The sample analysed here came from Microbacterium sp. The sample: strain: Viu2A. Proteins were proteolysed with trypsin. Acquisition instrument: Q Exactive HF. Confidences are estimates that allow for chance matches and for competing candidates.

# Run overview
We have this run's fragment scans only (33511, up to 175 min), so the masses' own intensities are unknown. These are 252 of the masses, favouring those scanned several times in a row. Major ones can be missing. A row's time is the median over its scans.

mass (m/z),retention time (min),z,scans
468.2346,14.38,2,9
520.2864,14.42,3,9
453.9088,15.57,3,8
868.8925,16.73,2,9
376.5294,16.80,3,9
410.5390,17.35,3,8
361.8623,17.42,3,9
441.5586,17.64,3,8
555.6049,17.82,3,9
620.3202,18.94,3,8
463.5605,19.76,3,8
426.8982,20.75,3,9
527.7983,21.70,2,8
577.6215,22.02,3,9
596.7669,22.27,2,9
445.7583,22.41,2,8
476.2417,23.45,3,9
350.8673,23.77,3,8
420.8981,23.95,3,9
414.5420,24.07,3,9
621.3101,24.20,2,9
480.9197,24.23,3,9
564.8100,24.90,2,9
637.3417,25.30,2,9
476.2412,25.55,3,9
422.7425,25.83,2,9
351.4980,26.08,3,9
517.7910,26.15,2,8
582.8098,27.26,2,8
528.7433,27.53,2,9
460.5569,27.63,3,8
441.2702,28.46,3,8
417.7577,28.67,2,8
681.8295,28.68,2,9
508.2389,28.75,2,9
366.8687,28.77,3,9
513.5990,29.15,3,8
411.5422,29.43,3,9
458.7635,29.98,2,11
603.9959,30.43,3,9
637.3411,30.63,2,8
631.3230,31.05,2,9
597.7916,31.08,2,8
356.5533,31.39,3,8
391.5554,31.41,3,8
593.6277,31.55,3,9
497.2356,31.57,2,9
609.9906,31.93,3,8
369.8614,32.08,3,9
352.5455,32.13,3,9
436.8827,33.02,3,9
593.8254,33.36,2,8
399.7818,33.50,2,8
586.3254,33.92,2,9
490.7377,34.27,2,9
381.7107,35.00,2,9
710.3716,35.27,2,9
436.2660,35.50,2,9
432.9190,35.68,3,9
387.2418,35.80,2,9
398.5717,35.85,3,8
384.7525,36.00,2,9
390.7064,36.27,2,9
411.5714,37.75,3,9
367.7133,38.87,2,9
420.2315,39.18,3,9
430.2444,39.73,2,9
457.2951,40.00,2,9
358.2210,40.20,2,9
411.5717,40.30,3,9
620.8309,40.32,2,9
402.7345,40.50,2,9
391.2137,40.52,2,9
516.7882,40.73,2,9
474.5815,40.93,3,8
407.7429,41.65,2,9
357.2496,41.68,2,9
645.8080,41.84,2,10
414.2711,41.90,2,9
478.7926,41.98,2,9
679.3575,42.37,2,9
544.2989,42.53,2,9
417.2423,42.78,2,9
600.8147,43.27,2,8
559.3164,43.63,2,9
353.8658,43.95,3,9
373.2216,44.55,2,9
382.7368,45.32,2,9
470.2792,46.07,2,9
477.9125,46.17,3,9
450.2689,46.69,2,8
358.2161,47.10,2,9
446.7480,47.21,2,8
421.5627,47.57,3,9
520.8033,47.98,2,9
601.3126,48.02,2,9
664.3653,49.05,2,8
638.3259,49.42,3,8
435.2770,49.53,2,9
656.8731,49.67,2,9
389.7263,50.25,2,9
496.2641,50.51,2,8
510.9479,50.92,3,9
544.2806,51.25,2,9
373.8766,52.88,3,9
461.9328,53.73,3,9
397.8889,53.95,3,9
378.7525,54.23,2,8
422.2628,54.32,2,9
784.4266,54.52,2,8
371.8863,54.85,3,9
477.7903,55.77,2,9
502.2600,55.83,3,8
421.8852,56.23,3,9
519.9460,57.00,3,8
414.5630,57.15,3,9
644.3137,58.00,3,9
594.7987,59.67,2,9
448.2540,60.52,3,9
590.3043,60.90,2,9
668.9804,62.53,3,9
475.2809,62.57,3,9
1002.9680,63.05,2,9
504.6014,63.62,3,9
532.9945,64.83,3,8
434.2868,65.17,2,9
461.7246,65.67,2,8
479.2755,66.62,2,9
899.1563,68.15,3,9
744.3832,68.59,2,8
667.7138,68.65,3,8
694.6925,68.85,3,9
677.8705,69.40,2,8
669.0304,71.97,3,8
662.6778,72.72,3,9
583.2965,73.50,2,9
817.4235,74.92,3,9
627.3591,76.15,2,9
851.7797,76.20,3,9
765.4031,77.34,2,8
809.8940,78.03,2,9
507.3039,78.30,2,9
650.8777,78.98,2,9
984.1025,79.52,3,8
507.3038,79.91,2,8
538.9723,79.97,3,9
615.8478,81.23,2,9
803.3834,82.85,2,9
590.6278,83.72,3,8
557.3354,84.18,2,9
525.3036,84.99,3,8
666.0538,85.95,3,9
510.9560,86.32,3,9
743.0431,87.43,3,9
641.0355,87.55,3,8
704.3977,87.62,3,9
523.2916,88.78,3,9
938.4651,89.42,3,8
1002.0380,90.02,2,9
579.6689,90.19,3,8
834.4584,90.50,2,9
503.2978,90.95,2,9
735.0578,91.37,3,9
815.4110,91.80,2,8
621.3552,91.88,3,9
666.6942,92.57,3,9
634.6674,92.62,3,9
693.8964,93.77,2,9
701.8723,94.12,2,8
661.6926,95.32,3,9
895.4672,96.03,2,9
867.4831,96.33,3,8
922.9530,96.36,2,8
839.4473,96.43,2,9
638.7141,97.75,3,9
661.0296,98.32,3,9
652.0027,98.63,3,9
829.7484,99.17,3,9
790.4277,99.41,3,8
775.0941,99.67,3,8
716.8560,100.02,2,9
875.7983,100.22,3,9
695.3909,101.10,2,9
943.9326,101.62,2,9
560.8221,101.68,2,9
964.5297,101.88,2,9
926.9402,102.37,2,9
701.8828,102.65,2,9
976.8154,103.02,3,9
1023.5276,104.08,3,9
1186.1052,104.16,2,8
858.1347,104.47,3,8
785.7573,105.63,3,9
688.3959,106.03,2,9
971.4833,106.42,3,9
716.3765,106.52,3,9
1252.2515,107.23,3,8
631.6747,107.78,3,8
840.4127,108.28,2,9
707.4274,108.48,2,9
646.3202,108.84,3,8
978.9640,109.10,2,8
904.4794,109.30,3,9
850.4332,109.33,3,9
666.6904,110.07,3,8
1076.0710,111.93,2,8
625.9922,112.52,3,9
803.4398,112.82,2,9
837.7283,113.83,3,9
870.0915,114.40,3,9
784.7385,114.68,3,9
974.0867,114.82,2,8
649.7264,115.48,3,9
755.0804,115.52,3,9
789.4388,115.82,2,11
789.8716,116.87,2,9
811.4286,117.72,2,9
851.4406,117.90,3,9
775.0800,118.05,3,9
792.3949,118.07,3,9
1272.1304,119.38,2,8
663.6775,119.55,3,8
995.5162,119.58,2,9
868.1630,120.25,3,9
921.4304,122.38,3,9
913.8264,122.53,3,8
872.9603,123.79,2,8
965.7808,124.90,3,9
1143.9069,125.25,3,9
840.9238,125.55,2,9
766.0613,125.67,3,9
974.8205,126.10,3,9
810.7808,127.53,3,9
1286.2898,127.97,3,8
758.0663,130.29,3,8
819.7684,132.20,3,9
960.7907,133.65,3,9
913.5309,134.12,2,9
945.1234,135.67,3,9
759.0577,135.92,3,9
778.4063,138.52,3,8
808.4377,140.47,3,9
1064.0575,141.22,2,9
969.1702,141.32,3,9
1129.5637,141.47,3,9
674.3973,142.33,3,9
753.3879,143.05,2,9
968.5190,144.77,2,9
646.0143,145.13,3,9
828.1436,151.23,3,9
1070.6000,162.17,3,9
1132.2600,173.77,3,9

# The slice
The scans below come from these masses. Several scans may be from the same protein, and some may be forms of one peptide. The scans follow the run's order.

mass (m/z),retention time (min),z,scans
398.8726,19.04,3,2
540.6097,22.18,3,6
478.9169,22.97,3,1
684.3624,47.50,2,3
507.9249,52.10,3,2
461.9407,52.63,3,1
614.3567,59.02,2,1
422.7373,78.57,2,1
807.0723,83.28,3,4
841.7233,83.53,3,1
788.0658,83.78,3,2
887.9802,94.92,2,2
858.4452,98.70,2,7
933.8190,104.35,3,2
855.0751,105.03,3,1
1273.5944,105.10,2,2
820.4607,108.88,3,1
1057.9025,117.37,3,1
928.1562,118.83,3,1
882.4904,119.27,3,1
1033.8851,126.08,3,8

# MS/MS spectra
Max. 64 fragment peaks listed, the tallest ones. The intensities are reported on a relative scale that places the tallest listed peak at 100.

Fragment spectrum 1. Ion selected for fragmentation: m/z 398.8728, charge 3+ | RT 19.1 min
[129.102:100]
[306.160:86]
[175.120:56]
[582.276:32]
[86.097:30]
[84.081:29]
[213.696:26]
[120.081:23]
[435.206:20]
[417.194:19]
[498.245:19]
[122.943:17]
Peptide: AKRQEFEMR 0.99
Source protein: Translation initiation factor IF-2 (infB, A0AAD4A005, Microbacterium maritypicum)
Identified fragments: 175.120 -> y1, 306.160 -> y2, 435.206 -> y3, 582.276 -> y4, 498.245 -> y7++, 417.194 -> y3-H2O, 84.081 -> K-NH3 immonium, 120.081 -> F immonium

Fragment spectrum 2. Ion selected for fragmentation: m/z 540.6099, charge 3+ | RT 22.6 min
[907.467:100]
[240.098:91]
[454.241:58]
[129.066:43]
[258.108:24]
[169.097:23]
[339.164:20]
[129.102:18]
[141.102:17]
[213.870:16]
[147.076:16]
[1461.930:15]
Peptide: ANAAQVSAGRLSSEMK 0.60
Source protein: ABC transporter (RSA3_07625, A0A147F8U1, Microbacterium testaceum), if the peptide is right
Identified fragments: 907.467 -> y8, 454.241 -> y8++, 129.102 -> y1-H2O, 339.164 -> y6-NH3++, 240.098 -> b3-NH3, 129.066 -> AG internal

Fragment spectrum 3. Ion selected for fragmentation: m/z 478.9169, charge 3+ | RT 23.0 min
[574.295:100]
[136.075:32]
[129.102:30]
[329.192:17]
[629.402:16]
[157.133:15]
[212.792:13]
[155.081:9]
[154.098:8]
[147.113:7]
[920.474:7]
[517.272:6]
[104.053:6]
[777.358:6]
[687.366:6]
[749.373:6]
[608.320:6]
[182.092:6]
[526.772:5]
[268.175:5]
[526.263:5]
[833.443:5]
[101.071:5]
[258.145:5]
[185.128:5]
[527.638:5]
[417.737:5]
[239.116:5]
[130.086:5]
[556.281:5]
Peptide: QAALMSSSRVEQK 0.90
Source protein: Cytochrome c oxidase subunit 1 (ctaD1, A0A4Y4B317, Microbacterium maritypicum)
Identified fragments: 147.113 -> y1, 833.443 -> y7, 920.474 -> y8, 526.263 -> y9++, 129.102 -> y1-H2O, 130.086 -> y1-NH3, 258.145 -> y2-NH3, 574.295 -> y10-NH3++, 182.092 -> b2-H2O, 101.071 -> a1, 157.133 -> AL-CO internal, 185.128 -> AL internal, 104.053 -> M immonium

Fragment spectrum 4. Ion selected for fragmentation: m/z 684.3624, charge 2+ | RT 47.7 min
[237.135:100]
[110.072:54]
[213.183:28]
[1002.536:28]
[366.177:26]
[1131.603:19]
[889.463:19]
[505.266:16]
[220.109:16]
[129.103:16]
Peptide: VHEIAAELGVDSK 0.90
Source protein: Translation initiation factor IF-2 (infB, A0AAD4A005, Microbacterium maritypicum)
Identified fragments: 505.266 -> y5, 889.463 -> y9, 1002.536 -> y10, 1131.603 -> y11, 237.135 -> b2, 366.177 -> b3, 129.103 -> y1-H2O, 110.072 -> H immonium

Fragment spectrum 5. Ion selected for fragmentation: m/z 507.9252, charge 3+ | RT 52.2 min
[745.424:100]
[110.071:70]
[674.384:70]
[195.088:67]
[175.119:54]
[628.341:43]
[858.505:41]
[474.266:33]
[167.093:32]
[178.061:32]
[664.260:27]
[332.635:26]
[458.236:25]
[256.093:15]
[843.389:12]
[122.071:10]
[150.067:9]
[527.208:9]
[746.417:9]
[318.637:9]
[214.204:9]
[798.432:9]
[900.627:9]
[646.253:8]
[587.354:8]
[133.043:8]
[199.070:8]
Peptide: GHTAC[Carbamidomethyl]HLASLALDR 0.99
Source protein: Metal-dependent hydrolase (F6W70_06660, A0AAD3X4S2, Microbacterium maritypicum)
Identified fragments: 175.119 -> y1, 474.266 -> y4, 587.354 -> y5, 674.384 -> y6, 745.424 -> y7, 858.505 -> y8, 195.088 -> b2, 527.208 -> b5, 664.260 -> b6, 332.635 -> b6++, 646.253 -> b6-H2O, 167.093 -> a2, 110.071 -> H immonium, 133.043 -> C(cam) immonium

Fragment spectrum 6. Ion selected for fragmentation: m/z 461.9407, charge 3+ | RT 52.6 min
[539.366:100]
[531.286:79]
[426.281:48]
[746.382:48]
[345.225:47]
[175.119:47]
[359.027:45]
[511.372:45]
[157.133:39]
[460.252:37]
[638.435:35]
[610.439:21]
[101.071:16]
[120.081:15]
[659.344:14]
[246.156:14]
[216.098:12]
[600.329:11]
Peptide: RLVGIVSQADVAR 0.99
Source protein: CBS domain-containing protein (NMQ05_15135, A0ACD4B471, Microbacterium maritypicum)
Identified fragments: 175.119 -> y1, 246.156 -> y2, 345.225 -> y3, 460.252 -> y4, 531.286 -> y5, 659.344 -> y6, 746.382 -> y7, 426.281 -> b4, 539.366 -> b5, 638.435 -> b6, 511.372 -> a5, 610.439 -> a6, 216.098 -> SQ internal, 101.071 -> Q immonium

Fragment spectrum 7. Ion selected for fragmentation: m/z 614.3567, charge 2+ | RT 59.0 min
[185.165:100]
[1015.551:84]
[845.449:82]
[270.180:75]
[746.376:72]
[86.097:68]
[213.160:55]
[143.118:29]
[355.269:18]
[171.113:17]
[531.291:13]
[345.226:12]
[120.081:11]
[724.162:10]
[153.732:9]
Against scan 6, the neutral mass is about 156.10 Da lighter. Shared peaks include scan 6's y3, y5 and y7. Moved by the same mass: that scan's b4 to 270.180 (b3 here).
Peptide: LVGIVSQADVAR 0.99
Source protein: CBS domain-containing protein (NMQ05_15135, A0ACD4B471, Microbacterium maritypicum)
Identified fragments: 345.226 -> y3, 531.291 -> y5, 746.376 -> y7, 845.449 -> y8, 1015.551 -> y10, 213.160 -> b2, 270.180 -> b3, 185.165 -> a2, 143.118 -> GI-CO internal, 171.113 -> GI internal, 86.097 -> L/I immonium

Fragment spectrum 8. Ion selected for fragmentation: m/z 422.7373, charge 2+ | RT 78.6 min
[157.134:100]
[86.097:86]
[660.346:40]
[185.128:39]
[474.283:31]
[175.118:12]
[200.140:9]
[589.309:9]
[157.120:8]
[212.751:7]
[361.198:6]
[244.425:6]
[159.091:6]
Peptide: ALADLWR 0.99
Source protein: Metal-dependent hydrolase (F6W70_06660, A0AAD3X4S2, Microbacterium maritypicum)
Identified fragments: 175.118 -> y1, 361.198 -> y2, 474.283 -> y3, 589.309 -> y4, 660.346 -> y5, 185.128 -> b2, 157.134 -> a2, 86.097 -> L/I immonium, 159.091 -> W immonium

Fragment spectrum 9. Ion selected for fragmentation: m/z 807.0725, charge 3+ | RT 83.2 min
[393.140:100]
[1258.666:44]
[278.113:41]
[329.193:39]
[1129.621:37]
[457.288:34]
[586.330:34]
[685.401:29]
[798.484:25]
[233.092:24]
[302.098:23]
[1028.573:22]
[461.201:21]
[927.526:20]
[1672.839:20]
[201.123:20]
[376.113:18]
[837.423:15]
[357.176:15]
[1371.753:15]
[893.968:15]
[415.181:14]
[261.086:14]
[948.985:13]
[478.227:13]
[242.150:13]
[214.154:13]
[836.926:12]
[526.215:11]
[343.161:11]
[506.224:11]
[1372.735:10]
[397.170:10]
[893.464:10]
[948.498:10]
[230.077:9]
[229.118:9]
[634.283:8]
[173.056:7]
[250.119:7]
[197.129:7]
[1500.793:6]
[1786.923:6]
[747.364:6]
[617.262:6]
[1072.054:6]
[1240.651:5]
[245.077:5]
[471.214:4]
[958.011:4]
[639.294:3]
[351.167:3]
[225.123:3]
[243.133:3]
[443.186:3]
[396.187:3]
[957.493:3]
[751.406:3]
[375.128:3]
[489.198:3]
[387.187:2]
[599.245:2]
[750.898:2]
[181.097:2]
Peptide: YNDIQIGDEIETTELVEKPRG 0.99
Source protein: Translation initiation factor IF-2 (infB, A0AAD4A005, Microbacterium maritypicum)
Identified fragments: 329.193 -> y3, 457.288 -> y4, 586.330 -> y5, 685.401 -> y6, 798.484 -> y7, 927.526 -> y8, 1028.573 -> y9, 1129.621 -> y10, 1258.666 -> y11, 1371.753 -> y12, 1500.793 -> y13, 750.898 -> y13++, 1672.839 -> y15, 836.926 -> y15++, 893.464 -> y16++, 957.493 -> y17++, 278.113 -> b2, 393.140 -> b3, 506.224 -> b4, 634.283 -> b5, 747.364 -> b6, 1240.651 -> y11-H2O, 948.498 -> y17-H2O++, 948.985 -> y17-NH3++, 261.086 -> b2-NH3, 375.128 -> b3-H2O, 376.113 -> b3-NH3, 489.198 -> b4-NH3, 617.262 -> b5-NH3, 250.119 -> a2, 478.227 -> a4, 173.056 -> GD internal, 201.123 -> DI-CO internal, 214.154 -> IQ-CO internal, 225.123 -> EI-H2O internal, 229.118 -> DI internal, 230.077 -> ND internal, 242.150 -> IQ internal, 243.133 -> EI internal, 245.077 -> DE internal, 302.098 -> GDE internal, 343.161 -> NDI internal, 357.176 -> DIQ internal, 415.181 -> IGDE internal, 837.423 -> y15++ M+1, 893.968 -> y16++ M+1

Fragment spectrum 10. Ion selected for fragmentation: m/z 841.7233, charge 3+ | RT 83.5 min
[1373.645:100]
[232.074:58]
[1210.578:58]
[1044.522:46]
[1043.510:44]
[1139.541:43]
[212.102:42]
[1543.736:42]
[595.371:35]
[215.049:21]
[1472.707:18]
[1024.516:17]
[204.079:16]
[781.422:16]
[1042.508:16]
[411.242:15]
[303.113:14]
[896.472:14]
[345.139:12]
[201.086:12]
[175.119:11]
Peptide: AC[Carbamidomethyl]AEAGYASVAVYADQDADALHVR 0.99
Source protein: biotin carboxylase (F6W70_11620, A0AAD3X0K8, Microbacterium maritypicum)
Identified fragments: 175.119 -> y1, 411.242 -> y3, 595.371 -> y5, 781.422 -> y7, 896.472 -> y8, 1024.516 -> y9, 1139.541 -> y10, 1210.578 -> y11, 1373.645 -> y12, 1472.707 -> y13, 1543.736 -> y14, 232.074 -> b2, 303.113 -> b3, 204.079 -> a2, 201.086 -> AE internal

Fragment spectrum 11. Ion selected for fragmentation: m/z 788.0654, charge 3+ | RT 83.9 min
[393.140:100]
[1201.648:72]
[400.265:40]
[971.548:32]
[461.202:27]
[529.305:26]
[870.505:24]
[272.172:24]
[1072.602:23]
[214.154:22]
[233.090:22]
Compared with scan 9, this peptide measures about 57.02 Da lighter. Recurring here: that scan's b3. Moved by the same mass: scan 9's y3 to 272.172 (y2 here), y4 to 400.265 (y3 here), y5 to 529.305 (y4 here), y8 to 870.505 (y7 here), y9 to 971.548 (y8 here).
Peptide: YNDIQIGDEIETTELVEKPR 0.90
Source protein: Translation initiation factor IF-2 (infB, A0AAD4A005, Microbacterium maritypicum)
Identified fragments: 272.172 -> y2, 400.265 -> y3, 529.305 -> y4, 870.505 -> y7, 971.548 -> y8, 1072.602 -> y9, 1201.648 -> y10, 393.140 -> b3

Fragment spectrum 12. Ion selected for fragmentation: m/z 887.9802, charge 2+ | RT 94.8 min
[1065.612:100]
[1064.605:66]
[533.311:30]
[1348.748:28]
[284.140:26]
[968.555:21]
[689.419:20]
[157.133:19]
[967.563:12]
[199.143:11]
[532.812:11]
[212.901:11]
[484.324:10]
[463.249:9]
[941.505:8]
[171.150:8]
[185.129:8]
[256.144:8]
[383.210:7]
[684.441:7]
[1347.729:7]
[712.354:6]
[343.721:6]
Peptide: VVGGDPWPPADTVPLVR 0.90
Source protein: Cytochrome b/b6 domain-containing protein (PWF71_15080, A0AAJ5VAD1, Microbacterium maritypicum)
Identified fragments: 484.324 -> y4, 684.441 -> y6, 967.563 -> y9, 1064.605 -> y10, 532.812 -> y10++, 1347.729 -> y12, 199.143 -> b2, 171.150 -> a2

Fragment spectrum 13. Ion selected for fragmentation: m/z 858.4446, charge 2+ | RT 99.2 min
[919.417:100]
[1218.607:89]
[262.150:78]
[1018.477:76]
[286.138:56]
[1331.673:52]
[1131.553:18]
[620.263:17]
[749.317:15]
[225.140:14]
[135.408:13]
Peptide: VGEVLSLVGLEGEGDSR 0.99
Source protein: ATP-binding cassette domain-containing protein (PWF71_15430, A0AAJ6AMQ3, Microbacterium maritypicum)
Identified fragments: 262.150 -> y2, 620.263 -> y6, 919.417 -> y9, 1018.477 -> y10, 1131.553 -> y11, 1218.607 -> y12, 1331.673 -> y13, 286.138 -> b3

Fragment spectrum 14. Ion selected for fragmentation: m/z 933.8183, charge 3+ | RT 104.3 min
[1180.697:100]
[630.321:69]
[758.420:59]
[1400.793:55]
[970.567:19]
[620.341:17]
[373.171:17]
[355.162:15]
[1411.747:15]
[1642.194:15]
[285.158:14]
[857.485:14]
Peptide: GLSDLEIAEEADGVGYPLLVKPSAGGGGK 0.90
Source protein: biotin carboxylase (F6W70_08055, A0AAD3X595, Microbacterium maritypicum)
Identified fragments: 630.321 -> y8, 758.420 -> y9, 857.485 -> y10, 970.567 -> y11, 1180.697 -> y13, 1400.793 -> y15, 373.171 -> b4, 355.162 -> b4-H2O

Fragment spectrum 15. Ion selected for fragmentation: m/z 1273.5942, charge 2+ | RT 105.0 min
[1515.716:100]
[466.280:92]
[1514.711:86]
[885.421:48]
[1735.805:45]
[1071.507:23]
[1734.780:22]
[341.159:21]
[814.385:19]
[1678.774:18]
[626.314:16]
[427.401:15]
Peptide: VTVNDPWGYGGSLEWATSC[Carbamidomethyl]PPPR 0.90
Source protein: Cytochrome c oxidase subunit 1 (ctaD1, A0A4Y4B317, Microbacterium maritypicum)
Identified fragments: 466.280 -> y4, 814.385 -> y7, 885.421 -> y8, 1071.507 -> y9, 1514.711 -> y14, 1734.780 -> y16, 626.314 -> b6, 341.159 -> PWG internal, 1515.716 -> y14 M+1

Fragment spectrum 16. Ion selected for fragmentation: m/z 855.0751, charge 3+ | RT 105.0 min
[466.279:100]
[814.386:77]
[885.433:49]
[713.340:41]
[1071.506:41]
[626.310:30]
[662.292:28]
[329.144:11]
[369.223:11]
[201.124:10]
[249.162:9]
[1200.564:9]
Peptide: VTVDDPWGYGASLEWATSC[Carbamidomethyl]PPPR picked at isotope +2 0.90
Source protein: a variant or close relative of Cytochrome c oxidase subunit 1 (ctaD1, A0A4Y4B317, Microbacterium maritypicum)
Identified fragments: 369.223 -> y3, 466.279 -> y4, 626.310 -> y5, 713.340 -> y6, 814.386 -> y7, 885.433 -> y8, 1071.506 -> y9, 1200.564 -> y10, 201.124 -> b2

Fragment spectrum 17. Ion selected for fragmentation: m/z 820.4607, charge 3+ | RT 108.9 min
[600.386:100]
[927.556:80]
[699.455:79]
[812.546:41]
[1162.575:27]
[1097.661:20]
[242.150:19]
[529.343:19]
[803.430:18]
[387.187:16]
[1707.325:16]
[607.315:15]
Peptide: LQVEHPVTEEVTGLDLVALQLR 0.90
Source protein: biotin carboxylase (F6W70_08055, A0AAD3X595, Microbacterium maritypicum)
Identified fragments: 529.343 -> y4, 600.386 -> y5, 699.455 -> y6, 812.546 -> y7, 927.556 -> y8, 1097.661 -> y10, 242.150 -> b2, 607.315 -> b5, 803.430 -> b7, 1162.575 -> b10, 387.187 -> EVTG internal

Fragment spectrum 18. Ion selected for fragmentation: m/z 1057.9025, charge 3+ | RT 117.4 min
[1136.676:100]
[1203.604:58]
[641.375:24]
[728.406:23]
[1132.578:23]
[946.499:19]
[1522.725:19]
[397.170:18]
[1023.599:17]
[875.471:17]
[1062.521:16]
Peptide: QAIGRGDLIVIPTDTVYGVAADAFSPAAVQR 0.90
Source protein: L-threonylcarbamoyladenylate synthase (NMQ05_10765, A0ACD4B1X4, Microbacterium maritypicum)
Identified fragments: 641.375 -> y6, 728.406 -> y7, 875.471 -> y8, 946.499 -> y9, 1132.578 -> y11, 1203.604 -> y12, 1023.599 -> b10, 1136.676 -> b11

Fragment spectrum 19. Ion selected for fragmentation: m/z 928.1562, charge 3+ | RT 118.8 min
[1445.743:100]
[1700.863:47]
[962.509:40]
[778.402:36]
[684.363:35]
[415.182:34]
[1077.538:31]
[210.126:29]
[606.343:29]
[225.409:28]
Peptide: AVEDVGLVWIGPTPASIDALGDKMTAR 0.90
Source protein: biotin carboxylase (F6W70_11620, A0AAD3X0K8, Microbacterium maritypicum)
Identified fragments: 606.343 -> y5, 778.402 -> y7, 962.509 -> y9, 1077.538 -> y10, 1445.743 -> y14, 1700.863 -> y17, 415.182 -> b4, 684.363 -> b7

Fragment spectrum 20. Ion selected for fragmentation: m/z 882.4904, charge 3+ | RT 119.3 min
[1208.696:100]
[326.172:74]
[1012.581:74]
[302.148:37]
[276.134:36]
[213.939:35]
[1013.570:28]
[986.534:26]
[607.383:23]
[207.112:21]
Peptide: AFGAAPIDLPLELEPVPGAEKLELR 0.60
Source protein: Di-and tripeptidase (MLI01_11880, A0A4Y4B8S7, Microbacterium maritypicum), if the peptide is right
Identified fragments: 1012.581 -> y9, 1208.696 -> y11, 276.134 -> b3, 326.172 -> PID internal

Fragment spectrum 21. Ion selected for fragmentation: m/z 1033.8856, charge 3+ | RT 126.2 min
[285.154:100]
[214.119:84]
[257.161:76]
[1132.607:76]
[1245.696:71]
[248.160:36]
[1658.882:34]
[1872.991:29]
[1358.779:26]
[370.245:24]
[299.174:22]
Peptide: GVGAITESDVNLATIDNAIIVGFNVRPDTK 0.90
Source protein: Translation initiation factor IF-2 (infB, A0AAD4A005, Microbacterium maritypicum)
Identified fragments: 248.160 -> y2, 1132.607 -> y10, 1245.696 -> y11, 1358.779 -> y12, 1658.882 -> y15, 1872.991 -> y17, 214.119 -> b3, 285.154 -> b4, 257.161 -> a4

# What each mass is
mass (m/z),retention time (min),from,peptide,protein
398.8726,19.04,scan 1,AKRQEFEMR,infB
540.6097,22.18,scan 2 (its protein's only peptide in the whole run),ANAAQVSAGRLSSEMK (uncertain),"ABC transporter (A0A147F8U1), if the peptide is right (rests on one peptide)"
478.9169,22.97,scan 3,QAALMSSSRVEQK,ctaD1
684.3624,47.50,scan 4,VHEIAAELGVDSK,infB
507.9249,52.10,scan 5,GHTAC[Carbamidomethyl]HLASLALDR,Metal-dependent hydrolase (A0AAD3X4S2)
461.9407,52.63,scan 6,RLVGIVSQADVAR,CBS domain-containing protein (A0ACD4B471)
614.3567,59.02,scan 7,LVGIVSQADVAR,CBS domain-containing protein (A0ACD4B471)
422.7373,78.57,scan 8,ALADLWR,Metal-dependent hydrolase (A0AAD3X4S2)
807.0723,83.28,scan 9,YNDIQIGDEIETTELVEKPRG,infB
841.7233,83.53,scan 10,AC[Carbamidomethyl]AEAGYASVAVYADQDADALHVR,biotin carboxylase (A0AAD3X0K8)
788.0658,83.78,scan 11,YNDIQIGDEIETTELVEKPR,infB
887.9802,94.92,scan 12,VVGGDPWPPADTVPLVR,Cytochrome b/b6 domain-containing protein (A0AAJ5VAD1)
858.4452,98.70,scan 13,VGEVLSLVGLEGEGDSR,ATP-binding cassette domain-containing protein (A0AAJ6AMQ3)
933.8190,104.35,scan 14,GLSDLEIAEEADGVGYPLLVKPSAGGGGK,biotin carboxylase (A0AAD3X595)
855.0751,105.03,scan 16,VTVDDPWGYGASLEWATSC[Carbamidomethyl]PPPR picked at isotope +2,a variant or close relative of ctaD1
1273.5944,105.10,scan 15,VTVNDPWGYGGSLEWATSC[Carbamidomethyl]PPPR,ctaD1
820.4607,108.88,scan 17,LQVEHPVTEEVTGLDLVALQLR,biotin carboxylase (A0AAD3X595)
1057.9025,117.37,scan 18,QAIGRGDLIVIPTDTVYGVAADAFSPAAVQR,L-threonylcarbamoyladenylate synthase (A0ACD4B1X4)
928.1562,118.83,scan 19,AVEDVGLVWIGPTPASIDALGDKMTAR,biotin carboxylase (A0AAD3X0K8)
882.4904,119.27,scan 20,AFGAAPIDLPLELEPVPGAEKLELR (uncertain),"Di-and tripeptidase (A0A4Y4B8S7), if the peptide is right"
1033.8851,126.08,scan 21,GVGAITESDVNLATIDNAIIVGFNVRPDTK,infB

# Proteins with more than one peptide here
- Scans 1, 4, 9, 11 and 21: 5 peptides of Translation initiation factor IF-2 (infB, A0AAD4A005, Microbacterium maritypicum). These scans cover residues 7-19, 291-299, 754-783 and 899-919 of its 919 residues.
- Scans 3, 15 and 16: 3 peptides of Cytochrome c oxidase subunit 1 (ctaD1, A0A4Y4B317, Microbacterium maritypicum) or of its close relatives.
- Scans 5 and 8: 2 peptides of Metal-dependent hydrolase (F6W70_06660, A0AAD3X4S2, Microbacterium maritypicum). These scans cover residues 131-151 of its 288 residues.
- Scans 6 and 7: 2 peptides of CBS domain-containing protein (NMQ05_15135, A0ACD4B471, Microbacterium maritypicum). These scans cover residues 109-121 of its 137 residues.
- Scans 10 and 19: 2 peptides of biotin carboxylase (F6W70_11620, A0AAD3X0K8, Microbacterium maritypicum). These scans cover residues 28-51 and 102-128 of its 579 residues.
- Scans 14 and 17: 2 peptides of biotin carboxylase (F6W70_08055, A0AAD3X595, Microbacterium maritypicum). These scans cover residues 150-178 and 307-328 of its 645 residues.